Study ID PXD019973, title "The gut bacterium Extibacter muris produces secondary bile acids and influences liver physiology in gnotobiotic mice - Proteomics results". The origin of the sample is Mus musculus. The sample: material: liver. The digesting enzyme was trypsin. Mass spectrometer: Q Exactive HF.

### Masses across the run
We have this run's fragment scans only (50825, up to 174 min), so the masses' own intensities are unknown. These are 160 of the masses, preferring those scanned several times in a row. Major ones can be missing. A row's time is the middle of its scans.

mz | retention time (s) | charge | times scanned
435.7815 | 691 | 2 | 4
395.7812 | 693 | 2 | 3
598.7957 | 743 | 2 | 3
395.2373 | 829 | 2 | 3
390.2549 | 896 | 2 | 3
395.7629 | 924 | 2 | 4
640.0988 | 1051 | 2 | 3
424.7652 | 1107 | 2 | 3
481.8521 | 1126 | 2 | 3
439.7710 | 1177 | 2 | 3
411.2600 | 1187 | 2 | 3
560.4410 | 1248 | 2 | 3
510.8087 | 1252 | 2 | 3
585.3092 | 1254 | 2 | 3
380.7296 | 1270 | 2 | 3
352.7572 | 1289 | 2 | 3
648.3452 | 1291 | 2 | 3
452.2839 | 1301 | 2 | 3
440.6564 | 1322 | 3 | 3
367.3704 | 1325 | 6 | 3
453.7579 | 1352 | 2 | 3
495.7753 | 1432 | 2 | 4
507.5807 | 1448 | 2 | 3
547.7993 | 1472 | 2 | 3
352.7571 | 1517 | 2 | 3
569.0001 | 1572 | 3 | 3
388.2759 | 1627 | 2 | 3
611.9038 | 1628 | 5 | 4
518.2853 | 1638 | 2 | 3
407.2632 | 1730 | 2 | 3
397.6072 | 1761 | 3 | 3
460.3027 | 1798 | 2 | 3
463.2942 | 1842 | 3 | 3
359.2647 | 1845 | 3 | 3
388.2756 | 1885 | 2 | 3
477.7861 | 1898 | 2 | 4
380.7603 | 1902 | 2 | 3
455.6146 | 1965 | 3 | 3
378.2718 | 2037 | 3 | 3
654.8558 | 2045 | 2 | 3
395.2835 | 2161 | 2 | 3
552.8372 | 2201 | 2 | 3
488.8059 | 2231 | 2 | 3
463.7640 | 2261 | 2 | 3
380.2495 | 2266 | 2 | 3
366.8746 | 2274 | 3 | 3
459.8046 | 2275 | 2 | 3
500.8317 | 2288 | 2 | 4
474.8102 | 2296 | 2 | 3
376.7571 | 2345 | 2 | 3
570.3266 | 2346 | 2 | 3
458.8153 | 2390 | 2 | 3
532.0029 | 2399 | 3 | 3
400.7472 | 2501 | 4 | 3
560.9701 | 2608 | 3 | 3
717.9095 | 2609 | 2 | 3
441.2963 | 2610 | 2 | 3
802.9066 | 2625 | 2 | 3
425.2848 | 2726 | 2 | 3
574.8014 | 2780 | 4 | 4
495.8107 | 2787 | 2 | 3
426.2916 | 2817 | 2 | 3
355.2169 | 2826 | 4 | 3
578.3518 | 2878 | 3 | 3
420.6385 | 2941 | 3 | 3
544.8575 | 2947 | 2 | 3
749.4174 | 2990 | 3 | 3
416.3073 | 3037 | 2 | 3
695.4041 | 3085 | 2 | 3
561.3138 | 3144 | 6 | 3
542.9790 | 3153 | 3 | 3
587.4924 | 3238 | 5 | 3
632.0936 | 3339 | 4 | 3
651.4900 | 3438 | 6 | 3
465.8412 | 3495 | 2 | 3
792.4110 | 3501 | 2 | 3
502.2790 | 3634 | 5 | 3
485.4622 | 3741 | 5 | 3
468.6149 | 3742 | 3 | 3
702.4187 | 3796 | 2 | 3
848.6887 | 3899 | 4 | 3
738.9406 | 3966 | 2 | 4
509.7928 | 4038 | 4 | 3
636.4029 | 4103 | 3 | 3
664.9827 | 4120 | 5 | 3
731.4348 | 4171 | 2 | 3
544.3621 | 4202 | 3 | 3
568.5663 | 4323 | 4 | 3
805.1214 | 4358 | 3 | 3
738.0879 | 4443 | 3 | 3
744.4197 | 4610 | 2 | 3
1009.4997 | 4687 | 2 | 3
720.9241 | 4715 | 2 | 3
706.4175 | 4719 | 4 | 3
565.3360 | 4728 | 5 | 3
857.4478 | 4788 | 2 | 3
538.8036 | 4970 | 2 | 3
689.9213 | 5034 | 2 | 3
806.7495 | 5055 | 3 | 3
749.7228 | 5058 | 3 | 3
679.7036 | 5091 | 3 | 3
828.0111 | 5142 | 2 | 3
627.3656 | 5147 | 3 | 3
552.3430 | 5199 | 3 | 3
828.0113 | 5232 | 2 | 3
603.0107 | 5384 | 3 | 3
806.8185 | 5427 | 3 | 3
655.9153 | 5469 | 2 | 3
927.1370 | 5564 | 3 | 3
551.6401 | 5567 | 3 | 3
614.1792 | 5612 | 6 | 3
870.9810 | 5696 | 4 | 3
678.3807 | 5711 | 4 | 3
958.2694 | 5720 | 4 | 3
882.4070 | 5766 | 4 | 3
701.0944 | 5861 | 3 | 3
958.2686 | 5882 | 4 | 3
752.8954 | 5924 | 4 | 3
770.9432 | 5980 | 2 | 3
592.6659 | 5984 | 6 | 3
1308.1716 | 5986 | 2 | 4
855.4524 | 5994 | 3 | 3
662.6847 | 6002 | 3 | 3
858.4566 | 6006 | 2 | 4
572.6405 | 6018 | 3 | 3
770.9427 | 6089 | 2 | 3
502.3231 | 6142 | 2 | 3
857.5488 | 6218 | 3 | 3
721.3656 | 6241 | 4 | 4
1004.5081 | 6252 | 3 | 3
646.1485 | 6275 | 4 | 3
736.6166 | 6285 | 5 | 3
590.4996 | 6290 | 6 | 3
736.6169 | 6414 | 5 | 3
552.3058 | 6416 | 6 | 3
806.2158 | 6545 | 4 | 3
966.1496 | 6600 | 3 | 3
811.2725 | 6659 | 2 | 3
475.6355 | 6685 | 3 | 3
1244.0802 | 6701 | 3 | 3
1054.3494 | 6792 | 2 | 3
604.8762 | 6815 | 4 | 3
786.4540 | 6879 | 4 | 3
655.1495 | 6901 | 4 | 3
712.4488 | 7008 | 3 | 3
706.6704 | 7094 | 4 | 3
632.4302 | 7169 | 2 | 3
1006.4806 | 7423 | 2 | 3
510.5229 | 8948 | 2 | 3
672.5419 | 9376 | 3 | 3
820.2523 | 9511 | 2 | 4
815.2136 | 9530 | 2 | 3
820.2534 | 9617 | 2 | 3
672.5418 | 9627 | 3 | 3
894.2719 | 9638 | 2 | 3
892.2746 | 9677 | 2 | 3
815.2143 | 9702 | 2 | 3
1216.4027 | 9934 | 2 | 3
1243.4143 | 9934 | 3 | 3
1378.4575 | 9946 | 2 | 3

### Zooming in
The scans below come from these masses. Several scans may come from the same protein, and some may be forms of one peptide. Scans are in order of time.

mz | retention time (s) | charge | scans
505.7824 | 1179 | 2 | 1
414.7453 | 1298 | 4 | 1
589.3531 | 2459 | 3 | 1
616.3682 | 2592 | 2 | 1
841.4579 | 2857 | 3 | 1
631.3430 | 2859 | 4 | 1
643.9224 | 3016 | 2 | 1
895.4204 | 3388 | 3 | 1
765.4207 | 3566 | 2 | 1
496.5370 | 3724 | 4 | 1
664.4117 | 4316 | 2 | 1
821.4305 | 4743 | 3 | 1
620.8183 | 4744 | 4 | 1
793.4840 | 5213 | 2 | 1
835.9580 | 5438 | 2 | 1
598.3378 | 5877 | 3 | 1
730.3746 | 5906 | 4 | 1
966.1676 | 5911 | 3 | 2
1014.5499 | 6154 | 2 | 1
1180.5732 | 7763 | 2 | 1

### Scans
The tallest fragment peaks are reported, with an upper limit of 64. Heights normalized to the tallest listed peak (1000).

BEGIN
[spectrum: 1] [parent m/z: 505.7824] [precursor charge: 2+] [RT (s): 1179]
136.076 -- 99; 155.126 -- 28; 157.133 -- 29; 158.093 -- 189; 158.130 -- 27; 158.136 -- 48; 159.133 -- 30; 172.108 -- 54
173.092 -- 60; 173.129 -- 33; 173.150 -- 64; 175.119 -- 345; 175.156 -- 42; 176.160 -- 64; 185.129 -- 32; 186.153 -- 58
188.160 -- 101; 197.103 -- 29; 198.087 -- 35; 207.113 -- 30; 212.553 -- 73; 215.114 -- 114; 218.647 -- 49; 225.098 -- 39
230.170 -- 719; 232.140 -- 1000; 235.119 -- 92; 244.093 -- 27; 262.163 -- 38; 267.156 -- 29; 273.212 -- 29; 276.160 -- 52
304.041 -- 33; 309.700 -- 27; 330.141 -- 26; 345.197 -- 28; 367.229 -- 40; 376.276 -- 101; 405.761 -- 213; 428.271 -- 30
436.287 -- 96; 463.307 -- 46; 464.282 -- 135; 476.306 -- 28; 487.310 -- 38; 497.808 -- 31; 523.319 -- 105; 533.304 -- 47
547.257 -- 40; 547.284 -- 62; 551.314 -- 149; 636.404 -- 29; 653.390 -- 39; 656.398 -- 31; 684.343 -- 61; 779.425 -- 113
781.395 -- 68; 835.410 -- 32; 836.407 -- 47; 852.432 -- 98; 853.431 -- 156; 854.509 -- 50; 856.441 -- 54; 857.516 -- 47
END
Match: (+229.16)-PHSIDGR [95%]
Source protein: Heterogeneous nuclear ribonucleoproteins A2/B1 (Hnrnpa2b1, O88569) (or a close relative)
Fragment matches:
175.119 → y1
232.140 → y2
547.284 → y5
684.343 → y6
464.282 → b2
551.314 → b3
779.425 → b5
158.093 → y1-NH3
215.114 → y2-NH3
330.141 → y3-NH3
533.304 → b3-H2O
436.287 → a2
523.319 → a3
197.103 → internal HS-CO
225.098 → internal HS
230.170 → cleaved tag

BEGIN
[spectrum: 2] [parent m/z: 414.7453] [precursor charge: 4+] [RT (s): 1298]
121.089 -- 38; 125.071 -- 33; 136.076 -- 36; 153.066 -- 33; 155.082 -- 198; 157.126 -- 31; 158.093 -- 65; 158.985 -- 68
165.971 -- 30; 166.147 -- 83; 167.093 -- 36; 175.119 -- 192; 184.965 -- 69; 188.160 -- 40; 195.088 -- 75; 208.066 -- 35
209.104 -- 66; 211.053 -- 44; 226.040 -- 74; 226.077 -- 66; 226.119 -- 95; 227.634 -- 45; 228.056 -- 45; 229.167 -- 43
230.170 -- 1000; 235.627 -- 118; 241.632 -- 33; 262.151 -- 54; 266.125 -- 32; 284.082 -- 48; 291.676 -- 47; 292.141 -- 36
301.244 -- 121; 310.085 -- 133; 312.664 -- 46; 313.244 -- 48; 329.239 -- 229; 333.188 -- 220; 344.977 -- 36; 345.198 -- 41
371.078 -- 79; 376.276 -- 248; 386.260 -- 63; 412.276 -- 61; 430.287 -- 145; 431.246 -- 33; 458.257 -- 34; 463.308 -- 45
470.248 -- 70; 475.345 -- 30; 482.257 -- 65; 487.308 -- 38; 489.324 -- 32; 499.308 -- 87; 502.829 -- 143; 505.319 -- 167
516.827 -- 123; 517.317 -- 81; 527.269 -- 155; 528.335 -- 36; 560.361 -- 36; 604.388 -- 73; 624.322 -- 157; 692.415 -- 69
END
Match: (+229.16)-VTSTGK(+229.16)PGHASR [99%]
Source protein: Aminoacylase-1 (Acy1, Q99JW2)
Fragment matches:
175.119 → y1
262.151 → y2
333.188 → y3
470.248 → y4
235.627 → y4++
527.269 → y5
624.322 → y6
312.664 → y6++
329.239 → b1
430.287 → b2
517.317 → b3
516.827 → b6++
158.093 → y1-NH3
412.276 → b2-H2O
499.308 → b3-H2O
301.244 → a1
489.324 → a3
266.125 → internal GHA
292.141 → internal PGH
230.170 → cleaved tag

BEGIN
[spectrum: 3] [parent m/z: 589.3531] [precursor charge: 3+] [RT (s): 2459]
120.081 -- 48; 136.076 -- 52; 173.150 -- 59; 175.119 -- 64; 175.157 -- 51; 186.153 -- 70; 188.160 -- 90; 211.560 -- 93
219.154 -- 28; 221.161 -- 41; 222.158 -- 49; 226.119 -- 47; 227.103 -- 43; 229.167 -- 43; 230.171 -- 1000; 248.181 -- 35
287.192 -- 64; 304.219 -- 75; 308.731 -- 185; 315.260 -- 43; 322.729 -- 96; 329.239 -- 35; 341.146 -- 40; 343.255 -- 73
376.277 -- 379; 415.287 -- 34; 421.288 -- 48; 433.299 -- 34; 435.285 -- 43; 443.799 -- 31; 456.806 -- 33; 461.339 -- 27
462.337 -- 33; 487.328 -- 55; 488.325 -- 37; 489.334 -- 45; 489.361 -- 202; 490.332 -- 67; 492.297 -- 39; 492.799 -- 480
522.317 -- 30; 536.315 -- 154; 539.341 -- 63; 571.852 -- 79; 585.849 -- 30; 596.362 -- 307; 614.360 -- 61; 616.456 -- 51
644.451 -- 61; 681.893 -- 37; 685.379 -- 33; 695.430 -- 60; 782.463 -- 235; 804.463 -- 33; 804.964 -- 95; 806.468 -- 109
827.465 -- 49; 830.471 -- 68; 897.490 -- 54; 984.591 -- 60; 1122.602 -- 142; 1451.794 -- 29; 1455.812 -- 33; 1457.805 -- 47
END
Match: (+229.16)-GK(+229.16)PQDSVGYK(+229.16) [99%]
Source protein: Microsomal triglyceride transfer protein large subunit (Mttp, O08601)
Fragment matches:
376.277 → y1
539.341 → y2
596.362 → y3
695.430 → y4
782.463 → y5
897.490 → y6
1122.602 → y8
287.192 → b1
644.451 → b2
322.729 → b2++
435.285 → b4++
984.591 → b5
492.799 → b5++
536.315 → b6++
585.849 → b7++
614.360 → b8++
522.317 → y2-NH3
616.456 → a2
226.119 → internal PQ
341.146 → internal PQD
136.076 → immonium Y
230.171 → cleaved tag

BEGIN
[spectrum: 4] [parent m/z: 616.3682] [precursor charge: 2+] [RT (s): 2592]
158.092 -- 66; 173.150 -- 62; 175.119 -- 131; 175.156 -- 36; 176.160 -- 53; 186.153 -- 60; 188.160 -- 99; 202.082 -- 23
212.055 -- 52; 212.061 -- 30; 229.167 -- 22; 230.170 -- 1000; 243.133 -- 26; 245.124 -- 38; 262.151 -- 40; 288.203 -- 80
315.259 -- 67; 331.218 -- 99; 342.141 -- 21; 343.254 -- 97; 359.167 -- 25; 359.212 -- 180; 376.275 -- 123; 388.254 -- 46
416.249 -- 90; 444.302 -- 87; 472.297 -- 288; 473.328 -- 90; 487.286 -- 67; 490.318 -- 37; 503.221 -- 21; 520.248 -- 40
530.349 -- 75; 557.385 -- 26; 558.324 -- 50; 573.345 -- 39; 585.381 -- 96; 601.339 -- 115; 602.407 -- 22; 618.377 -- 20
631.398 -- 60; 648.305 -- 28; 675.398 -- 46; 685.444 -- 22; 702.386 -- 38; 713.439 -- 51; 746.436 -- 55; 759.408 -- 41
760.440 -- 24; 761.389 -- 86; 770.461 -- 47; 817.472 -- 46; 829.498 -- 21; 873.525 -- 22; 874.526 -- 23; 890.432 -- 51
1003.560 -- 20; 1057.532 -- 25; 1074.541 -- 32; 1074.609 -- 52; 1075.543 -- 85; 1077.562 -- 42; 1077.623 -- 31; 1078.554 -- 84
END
Match: (+229.16)-ELETGPK(+229.16) [99%]
Source protein: Src substrate cortactin (Cttn, Q60598)
Fragment matches:
376.275 → y1
473.328 → y2
530.349 → y3
631.398 → y4
760.440 → y5
873.525 → y6
359.212 → b1
472.297 → b2
601.339 → b3
702.386 → b4
759.408 → b5
331.218 → a1
444.302 → a2
573.345 → a3
230.170 → cleaved tag
874.526 → y6 isotope

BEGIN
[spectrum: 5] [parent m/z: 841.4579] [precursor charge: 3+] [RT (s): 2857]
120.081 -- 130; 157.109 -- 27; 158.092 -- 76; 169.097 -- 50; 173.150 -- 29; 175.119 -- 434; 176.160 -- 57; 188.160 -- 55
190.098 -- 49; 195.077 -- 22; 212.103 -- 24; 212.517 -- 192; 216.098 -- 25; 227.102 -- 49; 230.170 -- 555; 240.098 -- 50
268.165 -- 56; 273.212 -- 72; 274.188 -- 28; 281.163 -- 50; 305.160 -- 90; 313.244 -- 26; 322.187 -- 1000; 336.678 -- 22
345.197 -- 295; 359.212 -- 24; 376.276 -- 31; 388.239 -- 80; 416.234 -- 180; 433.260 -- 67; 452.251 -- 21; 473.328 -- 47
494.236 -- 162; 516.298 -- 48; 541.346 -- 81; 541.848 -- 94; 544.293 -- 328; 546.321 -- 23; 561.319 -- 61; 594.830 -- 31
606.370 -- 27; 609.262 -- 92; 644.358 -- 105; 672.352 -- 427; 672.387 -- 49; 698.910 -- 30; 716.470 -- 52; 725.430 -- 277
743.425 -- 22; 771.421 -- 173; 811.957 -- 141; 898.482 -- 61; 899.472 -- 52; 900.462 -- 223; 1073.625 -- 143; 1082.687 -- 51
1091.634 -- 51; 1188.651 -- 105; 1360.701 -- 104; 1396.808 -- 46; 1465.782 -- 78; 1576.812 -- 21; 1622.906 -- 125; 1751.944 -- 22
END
Match: (+229.16)-DAQQVEPEGQEK(+229.16)PSPAVVR [99%]
Source protein: Protein PRRC2C (Prrc2c, Q3TLH4)
Fragment matches:
175.119 → y1
274.188 → y2
541.346 → y5
725.430 → y7
1082.687 → y8
541.848 → y8++
606.370 → y9++
1396.808 → y11
698.910 → y11++
1622.906 → y13
811.957 → y13++
1751.944 → y14
345.197 → b1
416.234 → b2
544.293 → b3
672.352 → b4
771.421 → b5
900.462 → b6
899.472 → b12++
157.109 → y1-H2O
158.092 → y1-NH3
388.239 → a2
516.298 → a3
644.358 → a4
743.425 → a5
169.097 → internal PA
227.102 → internal EP
268.165 → internal PAV
452.251 → internal PSPAV
672.387 → internal GQEK(+229.16)
898.482 → internal PEGQEK(+229.16)
230.170 → cleaved tag

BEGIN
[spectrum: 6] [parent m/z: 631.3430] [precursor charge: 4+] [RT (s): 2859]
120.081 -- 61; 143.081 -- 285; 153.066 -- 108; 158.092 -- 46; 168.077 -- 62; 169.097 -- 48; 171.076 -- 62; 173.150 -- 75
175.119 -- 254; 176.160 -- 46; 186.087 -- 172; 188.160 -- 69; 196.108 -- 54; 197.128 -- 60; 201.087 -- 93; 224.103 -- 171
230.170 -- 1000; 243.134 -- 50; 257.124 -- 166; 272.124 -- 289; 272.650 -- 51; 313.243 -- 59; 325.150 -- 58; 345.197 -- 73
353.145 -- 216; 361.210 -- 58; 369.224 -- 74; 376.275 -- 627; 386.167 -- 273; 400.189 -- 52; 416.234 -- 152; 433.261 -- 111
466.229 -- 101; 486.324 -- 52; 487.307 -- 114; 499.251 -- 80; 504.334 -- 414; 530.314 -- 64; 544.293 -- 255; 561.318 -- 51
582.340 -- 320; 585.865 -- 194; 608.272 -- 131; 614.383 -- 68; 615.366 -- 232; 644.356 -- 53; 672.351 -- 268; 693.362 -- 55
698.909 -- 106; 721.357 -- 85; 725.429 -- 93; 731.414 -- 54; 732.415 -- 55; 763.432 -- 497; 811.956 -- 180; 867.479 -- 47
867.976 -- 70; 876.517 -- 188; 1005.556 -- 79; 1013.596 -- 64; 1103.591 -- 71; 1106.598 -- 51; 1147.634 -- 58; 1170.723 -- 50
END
The same neutral mass as scan 5, in a different charge state and at about the same time. Shared peaks include that scan's b1, b2, b3, b4, y1, y7, y11++ and y13++.
Match: (+229.16)-DAQQVEPEGQEK(+229.16)PSPAVVR [99%]
Source protein: Protein PRRC2C (Prrc2c, Q3TLH4)
Fragment matches:
175.119 → y1
725.429 → y7
698.909 → y11++
763.432 → y12++
811.956 → y13++
345.197 → b1
416.234 → b2
544.293 → b3
672.351 → b4
158.092 → y1-NH3
867.479 → y14-H2O++
644.356 → a4
615.366 → internal QEK(+229.16)
230.170 → cleaved tag
867.976 → y14-H2O++ isotope

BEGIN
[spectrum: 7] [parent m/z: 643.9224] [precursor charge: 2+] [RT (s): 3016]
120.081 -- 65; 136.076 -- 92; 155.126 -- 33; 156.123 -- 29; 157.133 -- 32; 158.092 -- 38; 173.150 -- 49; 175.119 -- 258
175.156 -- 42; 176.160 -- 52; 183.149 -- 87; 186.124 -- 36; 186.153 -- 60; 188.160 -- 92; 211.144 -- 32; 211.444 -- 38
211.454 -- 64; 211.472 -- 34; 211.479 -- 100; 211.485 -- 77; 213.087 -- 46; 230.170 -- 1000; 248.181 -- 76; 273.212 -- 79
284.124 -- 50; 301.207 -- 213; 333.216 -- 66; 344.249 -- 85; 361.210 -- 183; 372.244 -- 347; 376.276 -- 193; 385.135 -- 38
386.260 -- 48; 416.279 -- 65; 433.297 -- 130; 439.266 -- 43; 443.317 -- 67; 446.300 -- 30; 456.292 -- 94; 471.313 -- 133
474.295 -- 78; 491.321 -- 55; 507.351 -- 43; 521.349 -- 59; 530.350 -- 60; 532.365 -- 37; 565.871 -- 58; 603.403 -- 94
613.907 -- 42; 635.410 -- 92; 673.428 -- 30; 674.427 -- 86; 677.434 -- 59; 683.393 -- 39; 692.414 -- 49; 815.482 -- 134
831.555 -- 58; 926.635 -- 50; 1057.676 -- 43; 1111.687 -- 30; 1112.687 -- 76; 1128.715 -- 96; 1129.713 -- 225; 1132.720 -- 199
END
Match: (+229.16)-MLK(+229.16)PLAR [98%]
Source protein: Acetyl-CoA acetyltransferase, cytosolic (Acat2, Q8CAY6)
Fragment matches:
175.119 → y1
456.292 → y4
926.635 → y6
361.210 → b1
474.295 → b2
831.555 → b3
521.349 → b5++
158.092 → y1-NH3
439.266 → y4-NH3
333.216 → a1
446.300 → a2
635.410 → precursor-NH3++
230.170 → cleaved tag
Probable second peptide in the scan: (+229.16)-AAVPDAVGK(+229.16), charge 2, m/z 643.40; its peaks: b2 372.244, y1 376.276, y2 433.297, b3 471.313, y3 532.365, y4 603.403, b5 683.393, y6 815.482

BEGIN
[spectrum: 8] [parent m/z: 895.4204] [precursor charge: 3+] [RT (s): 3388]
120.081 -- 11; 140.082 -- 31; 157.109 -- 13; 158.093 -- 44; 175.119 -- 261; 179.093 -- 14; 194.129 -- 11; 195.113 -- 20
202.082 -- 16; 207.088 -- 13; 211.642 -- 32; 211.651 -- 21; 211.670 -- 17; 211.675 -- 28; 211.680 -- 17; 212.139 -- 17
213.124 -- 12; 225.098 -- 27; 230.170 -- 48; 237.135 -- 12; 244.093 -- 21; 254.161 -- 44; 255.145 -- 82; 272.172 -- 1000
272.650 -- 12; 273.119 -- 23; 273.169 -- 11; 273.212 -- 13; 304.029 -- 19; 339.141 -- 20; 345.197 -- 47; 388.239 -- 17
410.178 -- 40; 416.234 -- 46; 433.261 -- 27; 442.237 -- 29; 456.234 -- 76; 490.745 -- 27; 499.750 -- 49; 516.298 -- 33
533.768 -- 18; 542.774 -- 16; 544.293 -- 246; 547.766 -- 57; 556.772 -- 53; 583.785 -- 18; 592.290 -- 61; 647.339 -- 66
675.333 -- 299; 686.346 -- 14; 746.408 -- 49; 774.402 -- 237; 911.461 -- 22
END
Match: (+229.16)-DAQMVHSNALNEDTQDELGDPR [99%]
Source protein: Alpha-2-macroglobulin receptor-associated protein (Lrpap1, P55302)
Fragment matches:
175.119 → y1
272.172 → y2
686.346 → y6
345.197 → b1
416.234 → b2
544.293 → b3
675.333 → b4
774.402 → b5
911.461 → b6
456.234 → b6++
499.750 → b7++
556.772 → b8++
592.290 → b9++
157.109 → y1-H2O
158.093 → y1-NH3
254.161 → y2-H2O
255.145 → y2-NH3
490.745 → b7-H2O++
547.766 → b8-H2O++
388.239 → a2
516.298 → a3
647.339 → a4
746.408 → a5
202.082 → internal SN
207.088 → internal HS-H2O
225.098 → internal HS
237.135 → internal VH
244.093 → internal NE
273.119 → internal SNA
339.141 → internal HSN
410.178 → internal HSNA
230.170 → cleaved tag

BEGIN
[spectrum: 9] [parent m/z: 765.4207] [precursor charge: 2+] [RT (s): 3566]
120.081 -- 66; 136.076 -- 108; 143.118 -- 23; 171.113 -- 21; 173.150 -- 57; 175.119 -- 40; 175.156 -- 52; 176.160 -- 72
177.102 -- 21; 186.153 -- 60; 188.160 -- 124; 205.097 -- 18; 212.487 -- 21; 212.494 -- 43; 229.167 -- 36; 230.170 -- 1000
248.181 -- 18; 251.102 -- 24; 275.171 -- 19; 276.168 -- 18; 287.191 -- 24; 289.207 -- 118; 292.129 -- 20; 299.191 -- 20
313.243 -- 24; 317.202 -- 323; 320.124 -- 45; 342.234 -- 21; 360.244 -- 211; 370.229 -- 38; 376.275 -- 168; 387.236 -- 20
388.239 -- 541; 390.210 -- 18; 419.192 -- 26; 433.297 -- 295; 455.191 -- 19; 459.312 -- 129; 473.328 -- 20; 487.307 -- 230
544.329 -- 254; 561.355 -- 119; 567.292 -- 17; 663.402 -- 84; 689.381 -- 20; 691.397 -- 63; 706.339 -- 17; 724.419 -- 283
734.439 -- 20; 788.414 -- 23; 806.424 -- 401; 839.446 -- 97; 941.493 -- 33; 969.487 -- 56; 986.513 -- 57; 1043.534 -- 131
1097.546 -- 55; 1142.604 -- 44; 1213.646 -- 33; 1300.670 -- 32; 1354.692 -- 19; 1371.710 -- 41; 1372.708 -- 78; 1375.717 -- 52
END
Match: (+229.16)-SAVGFDYQGK(+229.16) [99%]
Source protein: Src substrate cortactin (Cttn, Q60598)
Fragment matches:
376.275 → y1
433.297 → y2
561.355 → y3
724.419 → y4
839.446 → y5
986.513 → y6
1043.534 → y7
1142.604 → y8
1213.646 → y9
317.202 → b1
388.239 → b2
487.307 → b3
544.329 → b4
691.397 → b5
806.424 → b6
969.487 → b7
1097.546 → b8
370.229 → b2-H2O
788.414 → b6-H2O
289.207 → a1
360.244 → a2
459.312 → a3
663.402 → a5
941.493 → a7
143.118 → internal AV-CO
171.113 → internal AV
177.102 → internal GF-CO
205.097 → internal GF
292.129 → internal YQ
320.124 → internal GFD
419.192 → internal VGFD
120.081 → immonium F
136.076 → immonium Y
230.170 → cleaved tag

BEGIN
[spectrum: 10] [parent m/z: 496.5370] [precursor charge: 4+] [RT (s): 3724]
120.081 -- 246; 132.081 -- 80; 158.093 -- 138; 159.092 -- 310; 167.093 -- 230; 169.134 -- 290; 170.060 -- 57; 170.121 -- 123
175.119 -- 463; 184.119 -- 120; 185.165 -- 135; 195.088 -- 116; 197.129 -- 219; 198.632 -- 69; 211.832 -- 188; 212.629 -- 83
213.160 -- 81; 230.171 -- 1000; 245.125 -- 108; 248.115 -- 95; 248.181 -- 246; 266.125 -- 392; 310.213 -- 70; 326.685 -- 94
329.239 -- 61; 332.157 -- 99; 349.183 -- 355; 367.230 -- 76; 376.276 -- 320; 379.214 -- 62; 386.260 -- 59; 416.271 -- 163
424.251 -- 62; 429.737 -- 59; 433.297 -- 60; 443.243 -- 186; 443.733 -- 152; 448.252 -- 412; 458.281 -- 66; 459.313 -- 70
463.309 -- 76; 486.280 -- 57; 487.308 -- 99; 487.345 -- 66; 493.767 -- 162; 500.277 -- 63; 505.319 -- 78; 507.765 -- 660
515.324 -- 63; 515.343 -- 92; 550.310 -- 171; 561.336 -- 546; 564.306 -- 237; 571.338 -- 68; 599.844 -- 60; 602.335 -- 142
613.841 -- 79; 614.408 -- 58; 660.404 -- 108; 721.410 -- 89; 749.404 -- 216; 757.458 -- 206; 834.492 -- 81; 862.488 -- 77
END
Match: AGHFDK(+229.16)EIVPVLVSSR [99%]
Source protein: Acetyl-CoA acetyltransferase, cytosolic (Acat2, Q8CAY6)
Fragment matches:
175.119 → y1
349.183 → y3
448.252 → y4
561.336 → y5
660.404 → y6
757.458 → y7
266.125 → b3
443.243 → b6++
507.765 → b7++
564.306 → b8++
613.841 → b9++
158.093 → y1-NH3
245.125 → y2-NH3
332.157 → y3-NH3
248.115 → b3-H2O
167.093 → internal GH-CO
169.134 → internal VP-CO
185.165 → internal IV-CO
195.088 → internal GH
197.129 → internal VP
213.160 → internal IV
310.213 → internal IVP
459.313 → internal K(+229.16)E-CO
487.308 → internal K(+229.16)E
602.335 → internal DK(+229.16)E
749.404 → internal FDK(+229.16)E
120.081 → immonium F
230.171 → cleaved tag

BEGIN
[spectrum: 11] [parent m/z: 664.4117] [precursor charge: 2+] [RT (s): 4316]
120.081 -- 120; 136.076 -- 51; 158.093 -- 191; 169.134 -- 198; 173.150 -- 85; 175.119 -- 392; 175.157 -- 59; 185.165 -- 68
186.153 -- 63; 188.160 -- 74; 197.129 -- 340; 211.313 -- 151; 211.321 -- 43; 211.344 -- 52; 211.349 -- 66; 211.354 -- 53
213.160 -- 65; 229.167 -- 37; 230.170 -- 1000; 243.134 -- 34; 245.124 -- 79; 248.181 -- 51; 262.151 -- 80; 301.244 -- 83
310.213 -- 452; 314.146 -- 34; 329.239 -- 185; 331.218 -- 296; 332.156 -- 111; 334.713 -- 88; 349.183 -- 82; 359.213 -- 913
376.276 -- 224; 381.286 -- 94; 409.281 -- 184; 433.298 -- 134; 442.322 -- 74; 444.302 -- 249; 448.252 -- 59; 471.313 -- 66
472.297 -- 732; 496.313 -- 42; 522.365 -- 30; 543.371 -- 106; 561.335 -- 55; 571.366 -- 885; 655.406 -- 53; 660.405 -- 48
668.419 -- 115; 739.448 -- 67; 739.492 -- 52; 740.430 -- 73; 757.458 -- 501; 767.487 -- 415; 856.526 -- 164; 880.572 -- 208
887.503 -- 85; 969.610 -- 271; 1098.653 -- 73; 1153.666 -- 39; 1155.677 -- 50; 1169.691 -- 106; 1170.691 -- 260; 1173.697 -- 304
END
Compared with scan 10, this peptide measures about 655.31 Da lighter. Shared peaks include scan 10's y1, y3, y4, y5, y6 and y7.
Match: (+229.16)-EIVPVLVSSR [99%]
Source protein: Acetyl-CoA acetyltransferase, cytosolic (Acat2, Q8CAY6)
Fragment matches:
175.119 → y1
262.151 → y2
349.183 → y3
448.252 → y4
561.335 → y5
660.405 → y6
757.458 → y7
856.526 → y8
969.610 → y9
359.213 → b1
472.297 → b2
571.366 → b3
668.419 → b4
767.487 → b5
880.572 → b6
158.093 → y1-NH3
245.124 → y2-NH3
332.156 → y3-NH3
739.448 → y7-H2O
740.430 → y7-NH3
331.218 → a1
444.302 → a2
543.371 → a3
739.492 → a5
655.406 → precursor-H2O++
169.134 → internal VP-CO
185.165 → internal IV-CO
197.129 → internal VP
213.160 → internal IV
310.213 → internal IVP
409.281 → internal IVPV
496.313 → internal PVLVS
230.170 → cleaved tag

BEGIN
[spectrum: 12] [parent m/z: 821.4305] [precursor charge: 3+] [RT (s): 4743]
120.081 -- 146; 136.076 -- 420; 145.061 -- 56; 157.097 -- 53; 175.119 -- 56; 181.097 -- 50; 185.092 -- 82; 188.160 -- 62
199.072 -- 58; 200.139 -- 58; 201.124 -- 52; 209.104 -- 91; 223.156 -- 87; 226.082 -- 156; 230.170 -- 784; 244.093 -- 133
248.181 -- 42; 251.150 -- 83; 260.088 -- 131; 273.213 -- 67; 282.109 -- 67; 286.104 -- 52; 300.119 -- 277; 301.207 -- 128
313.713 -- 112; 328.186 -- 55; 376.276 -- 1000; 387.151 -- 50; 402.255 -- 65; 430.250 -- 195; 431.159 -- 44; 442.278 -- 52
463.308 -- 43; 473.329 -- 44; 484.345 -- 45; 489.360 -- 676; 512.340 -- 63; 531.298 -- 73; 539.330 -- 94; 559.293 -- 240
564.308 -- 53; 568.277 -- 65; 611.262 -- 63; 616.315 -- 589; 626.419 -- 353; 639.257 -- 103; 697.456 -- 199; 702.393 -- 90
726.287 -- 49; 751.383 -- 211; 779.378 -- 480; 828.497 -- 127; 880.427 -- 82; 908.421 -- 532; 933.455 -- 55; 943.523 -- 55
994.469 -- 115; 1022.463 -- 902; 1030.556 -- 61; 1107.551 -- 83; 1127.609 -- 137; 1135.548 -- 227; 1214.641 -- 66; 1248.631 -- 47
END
Match: (+229.16)-AEEGYENLLSPSDMAHIK(+229.16) [90%]
Source protein: Alpha-2-macroglobulin receptor-associated protein (Lrpap1, P55302)
Fragment matches:
376.276 → y1
489.360 → y2
626.419 → y3
313.713 → y3++
697.456 → y4
828.497 → y5
943.523 → y6
1030.556 → y7
1127.609 → y8
564.308 → y8++
1214.641 → y9
301.207 → b1
430.250 → b2
559.293 → b3
616.315 → b4
779.378 → b5
908.421 → b6
1022.463 → b7
1135.548 → b8
1248.631 → b9
273.213 → a1
402.255 → a2
531.298 → a3
751.383 → a5
880.427 → a6
994.469 → a7
1107.551 → a8
157.097 → internal SP-CO
185.092 → internal SP
201.124 → internal LS
209.104 → internal AH
223.156 → internal HI-CO
226.082 → internal EN-H2O
244.093 → internal EN
251.150 → internal HI
282.109 → internal PSD-H2O
300.119 → internal PSD
387.151 → internal SPSD
431.159 → internal PSDM
639.257 → internal PSDMAH
136.076 → immonium Y
230.170 → cleaved tag

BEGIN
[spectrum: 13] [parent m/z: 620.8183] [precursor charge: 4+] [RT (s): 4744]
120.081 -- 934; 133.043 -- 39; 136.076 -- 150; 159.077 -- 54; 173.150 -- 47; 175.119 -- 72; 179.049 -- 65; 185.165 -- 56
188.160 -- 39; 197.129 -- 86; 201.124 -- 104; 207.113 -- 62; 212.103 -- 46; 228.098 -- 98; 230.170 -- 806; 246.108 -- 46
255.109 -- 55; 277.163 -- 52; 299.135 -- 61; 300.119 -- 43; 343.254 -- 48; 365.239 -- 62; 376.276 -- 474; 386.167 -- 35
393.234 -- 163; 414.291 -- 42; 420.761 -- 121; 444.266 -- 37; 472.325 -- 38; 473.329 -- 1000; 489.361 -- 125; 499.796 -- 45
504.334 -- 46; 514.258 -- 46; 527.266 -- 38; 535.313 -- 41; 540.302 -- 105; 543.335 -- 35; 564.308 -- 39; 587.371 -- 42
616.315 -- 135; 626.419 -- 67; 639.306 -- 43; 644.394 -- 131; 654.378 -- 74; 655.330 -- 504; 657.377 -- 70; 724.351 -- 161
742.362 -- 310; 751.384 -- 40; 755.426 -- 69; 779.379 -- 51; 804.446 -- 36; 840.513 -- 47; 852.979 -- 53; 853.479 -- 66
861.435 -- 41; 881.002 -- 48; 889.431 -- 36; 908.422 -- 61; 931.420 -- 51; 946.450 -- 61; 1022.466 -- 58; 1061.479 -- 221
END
Match: (+229.16)-AEEGYENLLSPSDM(+15.99)AHIK(+229.16) isolated at M+2 [65%]; else (+229.16)-AEEGYEN(+0.98)LLSPSDM(+15.99)AHIK(+229.16) isolated at M+1 [10%]; else (+229.16)-AEEGYENLLSP(+15.99)SDMAHIK(+229.16) isolated at M+2 [5%]; else something else [20%]
Source protein: Alpha-2-macroglobulin receptor-associated protein (Lrpap1, P55302), if the peptide is right
Fragment matches (first sequence):
376.276 → y1
489.361 → y2
626.419 → y3
616.315 → b4
779.379 → b5
908.422 → b6
1022.466 → b7
751.384 → a5
136.076 → immonium Y
230.170 → cleaved tag

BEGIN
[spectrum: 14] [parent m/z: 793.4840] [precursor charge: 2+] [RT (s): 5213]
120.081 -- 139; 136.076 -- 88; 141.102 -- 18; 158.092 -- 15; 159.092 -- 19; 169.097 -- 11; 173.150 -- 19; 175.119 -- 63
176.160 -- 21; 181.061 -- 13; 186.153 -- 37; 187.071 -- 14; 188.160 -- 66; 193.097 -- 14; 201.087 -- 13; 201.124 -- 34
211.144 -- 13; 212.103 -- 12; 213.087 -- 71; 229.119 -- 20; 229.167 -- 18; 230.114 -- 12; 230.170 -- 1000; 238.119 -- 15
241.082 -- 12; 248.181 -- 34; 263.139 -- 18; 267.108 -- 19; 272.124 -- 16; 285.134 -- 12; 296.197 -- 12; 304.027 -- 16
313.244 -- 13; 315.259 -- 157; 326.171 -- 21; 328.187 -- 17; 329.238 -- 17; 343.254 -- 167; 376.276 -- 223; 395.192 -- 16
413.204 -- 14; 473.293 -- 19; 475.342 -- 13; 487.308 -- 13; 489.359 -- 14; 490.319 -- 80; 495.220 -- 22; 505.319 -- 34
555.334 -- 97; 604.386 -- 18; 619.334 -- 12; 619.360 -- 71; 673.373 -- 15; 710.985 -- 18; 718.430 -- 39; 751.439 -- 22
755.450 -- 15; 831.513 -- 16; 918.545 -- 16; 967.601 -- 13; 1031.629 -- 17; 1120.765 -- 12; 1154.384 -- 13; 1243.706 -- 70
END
Match: (+229.16)-LPDLSLVENK(+229.16) [99%]
Source protein: Protein PRRC2C (Prrc2c, Q3TLH4)
Fragment matches:
376.276 → y1
490.319 → y2
619.360 → y3
718.430 → y4
831.513 → y5
918.545 → y6
1031.629 → y7
1243.706 → y9
343.254 → b1
555.334 → b3
755.450 → b5
967.601 → b7
473.293 → y2-NH3
315.259 → a1
326.171 → internal PDL
413.204 → internal PDLS
230.170 → cleaved tag

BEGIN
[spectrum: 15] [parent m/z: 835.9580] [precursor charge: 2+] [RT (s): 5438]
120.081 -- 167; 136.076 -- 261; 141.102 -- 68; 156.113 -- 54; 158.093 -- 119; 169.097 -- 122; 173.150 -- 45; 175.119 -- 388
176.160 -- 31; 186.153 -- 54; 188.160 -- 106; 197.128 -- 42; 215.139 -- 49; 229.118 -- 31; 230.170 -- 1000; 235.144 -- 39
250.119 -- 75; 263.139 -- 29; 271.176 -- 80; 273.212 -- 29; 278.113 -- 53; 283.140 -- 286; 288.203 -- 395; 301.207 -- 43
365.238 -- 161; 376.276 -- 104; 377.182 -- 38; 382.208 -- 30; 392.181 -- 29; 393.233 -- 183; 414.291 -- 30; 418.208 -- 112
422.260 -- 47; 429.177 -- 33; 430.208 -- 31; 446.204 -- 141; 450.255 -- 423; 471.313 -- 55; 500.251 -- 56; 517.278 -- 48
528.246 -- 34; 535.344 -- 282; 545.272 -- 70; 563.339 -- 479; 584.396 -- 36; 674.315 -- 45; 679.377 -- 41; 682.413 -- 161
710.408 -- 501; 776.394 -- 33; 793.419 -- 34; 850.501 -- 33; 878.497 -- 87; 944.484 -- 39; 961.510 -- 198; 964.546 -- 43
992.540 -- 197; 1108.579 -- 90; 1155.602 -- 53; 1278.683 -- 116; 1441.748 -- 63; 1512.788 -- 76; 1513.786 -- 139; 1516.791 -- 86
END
Match: (+229.16)-YGLFPANYVELR [99%]
Source protein: Src substrate cortactin (Cttn, Q60598)
Fragment matches:
175.119 → y1
288.203 → y2
679.377 → y5
793.419 → y6
961.510 → y8
1108.579 → y9
1278.683 → y11
393.233 → b1
450.255 → b2
563.339 → b3
710.408 → b4
878.497 → b6
992.540 → b7
1155.602 → b8
158.093 → y1-NH3
271.176 → y2-NH3
776.394 → y6-NH3
944.484 → y8-NH3
365.238 → a1
422.260 → a2
535.344 → a3
682.413 → a4
850.501 → a6
964.546 → a7
141.102 → internal PA-CO
169.097 → internal PA
229.118 → internal VE
235.144 → internal YV-CO
250.119 → internal NY-CO
263.139 → internal YV
278.113 → internal NY
283.140 → internal PAN
377.182 → internal NYV
392.181 → internal YVE
430.208 → internal FPAN
446.204 → internal PANY
545.272 → internal PANYV
674.315 → internal PANYVE
120.081 → immonium F
136.076 → immonium Y
230.170 → cleaved tag

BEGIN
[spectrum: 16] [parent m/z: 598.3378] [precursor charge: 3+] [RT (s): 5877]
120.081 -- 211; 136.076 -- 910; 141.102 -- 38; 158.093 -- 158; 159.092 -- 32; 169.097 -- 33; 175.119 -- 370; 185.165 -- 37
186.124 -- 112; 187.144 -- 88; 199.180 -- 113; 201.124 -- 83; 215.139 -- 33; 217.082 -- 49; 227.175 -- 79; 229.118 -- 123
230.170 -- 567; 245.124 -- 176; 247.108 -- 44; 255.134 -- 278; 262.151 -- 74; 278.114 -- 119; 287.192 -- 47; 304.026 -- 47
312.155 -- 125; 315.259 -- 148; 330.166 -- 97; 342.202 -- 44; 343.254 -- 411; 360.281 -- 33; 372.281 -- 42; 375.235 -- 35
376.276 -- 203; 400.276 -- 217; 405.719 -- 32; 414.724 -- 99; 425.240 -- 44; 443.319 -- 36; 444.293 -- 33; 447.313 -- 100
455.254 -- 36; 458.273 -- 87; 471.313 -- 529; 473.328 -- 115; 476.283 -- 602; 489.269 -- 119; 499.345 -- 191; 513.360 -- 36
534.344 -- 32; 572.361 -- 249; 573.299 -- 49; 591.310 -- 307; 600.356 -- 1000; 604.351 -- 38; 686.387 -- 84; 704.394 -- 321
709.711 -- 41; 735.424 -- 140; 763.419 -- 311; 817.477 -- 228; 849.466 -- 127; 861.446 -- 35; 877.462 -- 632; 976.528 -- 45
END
Match: (+229.16)-IQEYNVLLDTLSR [99%]
Source protein: Alpha-2-macroglobulin receptor-associated protein (Lrpap1, P55302)
Fragment matches:
175.119 → y1
262.151 → y2
375.235 → y3
476.283 → y4
591.310 → y5
704.394 → y6
817.477 → y7
343.254 → b1
471.313 → b2
600.356 → b3
763.419 → b4
877.462 → b5
976.528 → b6
158.093 → y1-NH3
245.124 → y2-NH3
458.273 → y4-H2O
573.299 → y5-H2O
686.387 → y6-H2O
315.259 → a1
443.319 → a2
572.361 → a3
735.424 → a4
849.466 → a5
187.144 → internal TL-CO
199.180 → internal LL-CO
201.124 → internal LS
215.139 → internal TL
217.082 → internal DT
227.175 → internal LL
229.118 → internal LD
278.114 → internal YN
312.155 → internal LDT-H2O
330.166 → internal LDT
342.202 → internal LLD
136.076 → immonium Y
230.170 → cleaved tag

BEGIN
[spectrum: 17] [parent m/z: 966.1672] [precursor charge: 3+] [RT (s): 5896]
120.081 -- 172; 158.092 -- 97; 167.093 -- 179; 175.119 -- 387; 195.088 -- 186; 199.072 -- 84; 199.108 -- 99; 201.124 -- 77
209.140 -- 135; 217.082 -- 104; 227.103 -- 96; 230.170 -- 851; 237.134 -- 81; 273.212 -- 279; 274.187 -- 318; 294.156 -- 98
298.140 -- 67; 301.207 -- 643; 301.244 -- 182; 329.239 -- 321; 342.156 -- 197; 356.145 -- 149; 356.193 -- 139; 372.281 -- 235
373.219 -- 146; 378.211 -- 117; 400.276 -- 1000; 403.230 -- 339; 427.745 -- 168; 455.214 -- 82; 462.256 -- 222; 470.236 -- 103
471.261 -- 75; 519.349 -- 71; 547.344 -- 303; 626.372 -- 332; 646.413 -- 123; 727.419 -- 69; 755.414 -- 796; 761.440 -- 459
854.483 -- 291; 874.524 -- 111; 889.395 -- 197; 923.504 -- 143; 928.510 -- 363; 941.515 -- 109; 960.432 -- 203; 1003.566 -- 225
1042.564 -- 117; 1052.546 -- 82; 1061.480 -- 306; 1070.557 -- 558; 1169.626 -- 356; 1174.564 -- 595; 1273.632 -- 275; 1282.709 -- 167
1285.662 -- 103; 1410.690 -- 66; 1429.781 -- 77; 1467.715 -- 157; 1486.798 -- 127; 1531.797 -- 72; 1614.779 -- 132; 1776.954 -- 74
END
Match: (+229.16)-VAPEEVSEVIFGHVLTAGC(+57.02)GQNPTR [99%]
Source protein: Acetyl-CoA acetyltransferase, cytosolic (Acat2, Q8CAY6)
Fragment matches:
175.119 → y1
373.219 → y3
889.395 → y8
960.432 → y9
1061.480 → y10
1174.564 → y11
1273.632 → y12
1410.690 → y13
1467.715 → y14
1614.779 → y15
329.239 → b1
400.276 → b2
626.372 → b4
755.414 → b5
854.483 → b6
941.515 → b7
1070.557 → b8
1169.626 → b9
1282.709 → b10
1429.781 → b11
1486.798 → b12
158.092 → y1-NH3
356.193 → y3-NH3
470.236 → y4-NH3
923.504 → b7-H2O
1052.546 → b8-H2O
301.244 → a1
372.281 → a2
727.419 → a5
1042.564 → a8
167.093 → internal GH-CO
195.088 → internal GH
199.072 → internal SE-H2O
199.108 → internal PT
209.140 → internal HV-CO
217.082 → internal SE
227.103 → internal PE
237.134 → internal HV
294.156 → internal GHV
298.140 → internal APE
342.156 → internal FGH
356.145 → internal PEE
455.214 → internal PEEV
120.081 → immonium F
230.170 → cleaved tag
Probable second peptide in the scan: (+229.16)-AVFVDLEPTVIDEVR, charge 2, m/z 966.04; its peaks: y2 274.187, y3 403.230, b3 547.344, b4 646.413, b5 761.440, b6 874.524, y8 928.510, b7 1003.566, y11 1285.662, y13 1531.797

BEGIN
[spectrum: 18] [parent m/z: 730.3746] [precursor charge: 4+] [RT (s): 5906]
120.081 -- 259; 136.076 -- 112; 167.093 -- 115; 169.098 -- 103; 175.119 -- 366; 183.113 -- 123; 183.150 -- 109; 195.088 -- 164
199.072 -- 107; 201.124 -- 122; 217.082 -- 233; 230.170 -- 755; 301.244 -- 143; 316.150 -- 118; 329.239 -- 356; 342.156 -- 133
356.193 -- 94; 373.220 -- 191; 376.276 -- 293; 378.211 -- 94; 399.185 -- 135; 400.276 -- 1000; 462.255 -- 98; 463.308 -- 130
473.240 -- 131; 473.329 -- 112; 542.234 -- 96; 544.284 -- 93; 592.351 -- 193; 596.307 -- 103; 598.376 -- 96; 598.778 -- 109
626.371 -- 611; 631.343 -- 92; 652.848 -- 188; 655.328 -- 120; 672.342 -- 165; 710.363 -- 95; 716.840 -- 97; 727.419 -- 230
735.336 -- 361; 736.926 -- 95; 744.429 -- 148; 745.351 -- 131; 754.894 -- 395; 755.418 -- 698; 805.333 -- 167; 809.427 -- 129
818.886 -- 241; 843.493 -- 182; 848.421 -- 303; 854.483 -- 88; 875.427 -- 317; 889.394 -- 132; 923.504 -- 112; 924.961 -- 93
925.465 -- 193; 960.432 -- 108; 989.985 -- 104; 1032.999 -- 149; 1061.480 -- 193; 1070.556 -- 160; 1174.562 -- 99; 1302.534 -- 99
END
Match: no reliable match

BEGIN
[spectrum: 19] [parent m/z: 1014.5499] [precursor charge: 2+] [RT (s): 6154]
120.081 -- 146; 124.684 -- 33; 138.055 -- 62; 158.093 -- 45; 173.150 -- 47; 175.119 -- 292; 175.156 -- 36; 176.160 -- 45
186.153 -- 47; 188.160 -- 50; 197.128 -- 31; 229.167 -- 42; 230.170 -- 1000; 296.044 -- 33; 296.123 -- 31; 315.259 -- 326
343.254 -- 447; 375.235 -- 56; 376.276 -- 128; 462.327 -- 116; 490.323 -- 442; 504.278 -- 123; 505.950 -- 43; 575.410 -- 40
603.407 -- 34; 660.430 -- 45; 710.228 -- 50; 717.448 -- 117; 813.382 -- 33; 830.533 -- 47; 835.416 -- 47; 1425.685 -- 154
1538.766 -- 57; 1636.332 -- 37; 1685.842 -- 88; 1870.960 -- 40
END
Match: (+229.16)-LFIGGLSFETTEESLR [99%]
Source protein: Heterogeneous nuclear ribonucleoproteins A2/B1 (Hnrnpa2b1, O88569)
Fragment matches:
175.119 → y1
375.235 → y3
504.278 → y4
835.416 → y7
1425.685 → y13
1538.766 → y14
1685.842 → y15
343.254 → b1
490.323 → b2
603.407 → b3
660.430 → b4
717.448 → b5
830.533 → b6
158.093 → y1-NH3
315.259 → a1
462.327 → a2
575.410 → a3
120.081 → immonium F
230.170 → cleaved tag

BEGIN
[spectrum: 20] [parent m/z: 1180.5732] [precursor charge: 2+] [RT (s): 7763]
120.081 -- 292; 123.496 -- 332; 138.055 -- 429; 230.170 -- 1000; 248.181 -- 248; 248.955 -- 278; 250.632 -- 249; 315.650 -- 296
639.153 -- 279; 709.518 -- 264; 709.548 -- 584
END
Match: unassigned

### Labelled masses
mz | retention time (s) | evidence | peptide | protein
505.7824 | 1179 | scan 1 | (+229.16)-PHSIDGR | Hnrnpa2b1 (or a close relative)
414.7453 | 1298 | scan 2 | (+229.16)-VTSTGK(+229.16)PGHASR | Acy1
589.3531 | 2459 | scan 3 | (+229.16)-GK(+229.16)PQDSVGYK(+229.16) | Mttp
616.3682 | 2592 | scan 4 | (+229.16)-ELETGPK(+229.16) | Cttn
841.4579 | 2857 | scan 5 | (+229.16)-DAQQVEPEGQEK(+229.16)PSPAVVR | Prrc2c
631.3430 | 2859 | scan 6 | (+229.16)-DAQQVEPEGQEK(+229.16)PSPAVVR | Prrc2c
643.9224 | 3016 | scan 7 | (+229.16)-MLK(+229.16)PLAR | Acat2
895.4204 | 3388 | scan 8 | (+229.16)-DAQMVHSNALNEDTQDELGDPR | Lrpap1
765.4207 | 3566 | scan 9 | (+229.16)-SAVGFDYQGK(+229.16) | Cttn
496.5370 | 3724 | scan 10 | AGHFDK(+229.16)EIVPVLVSSR | Acat2
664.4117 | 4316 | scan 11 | (+229.16)-EIVPVLVSSR | Acat2
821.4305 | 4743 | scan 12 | (+229.16)-AEEGYENLLSPSDMAHIK(+229.16) | Lrpap1
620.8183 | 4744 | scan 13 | (+229.16)-AEEGYENLLSPSDM(+15.99)AHIK(+229.16) isolated at M+2 (uncertain) | Lrpap1, if the peptide is right
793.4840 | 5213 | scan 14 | (+229.16)-LPDLSLVENK(+229.16) | Prrc2c
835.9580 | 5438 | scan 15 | (+229.16)-YGLFPANYVELR | Cttn
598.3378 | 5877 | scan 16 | (+229.16)-IQEYNVLLDTLSR | Lrpap1
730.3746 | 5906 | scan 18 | not assigned | -
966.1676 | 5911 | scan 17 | (+229.16)-VAPEEVSEVIFGHVLTAGC(+57.02)GQNPTR | Acat2
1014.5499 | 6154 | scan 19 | (+229.16)-LFIGGLSFETTEESLR | Hnrnpa2b1
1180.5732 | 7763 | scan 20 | not assigned | -

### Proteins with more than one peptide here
- Scans 1 and 19: 2 peptides of Heterogeneous nuclear ribonucleoproteins A2/B1 (Hnrnpa2b1, O88569). These scans cover residues 23-38 and 83-89 of its 353 residues. 1 of the peptides could also come from a close relative.
- Scans 4, 9 and 15: 3 peptides of Src substrate cortactin (Cttn, Q60598). These scans cover residues 73-79, 172-181 and 534-545 of its 546 residues.
- Scans 5, 6 and 14: 2 peptides of Protein PRRC2C (Prrc2c, Q3TLH4). These scans cover residues 2053-2062 and 2082-2100 of its 2846 residues.
- Scans 7, 10, 11 and 17: 4 peptides of Acetyl-CoA acetyltransferase, cytosolic (Acat2, Q8CAY6). These scans cover residues 47-71, 195-210 and 273-279 of its 397 residues.
- Scans 8, 12 and 16: 3 peptides of Alpha-2-macroglobulin receptor-associated protein (Lrpap1, P55302). These scans cover residues 132-153 and 186-216 of its 360 residues. Scan 13 may belong here too.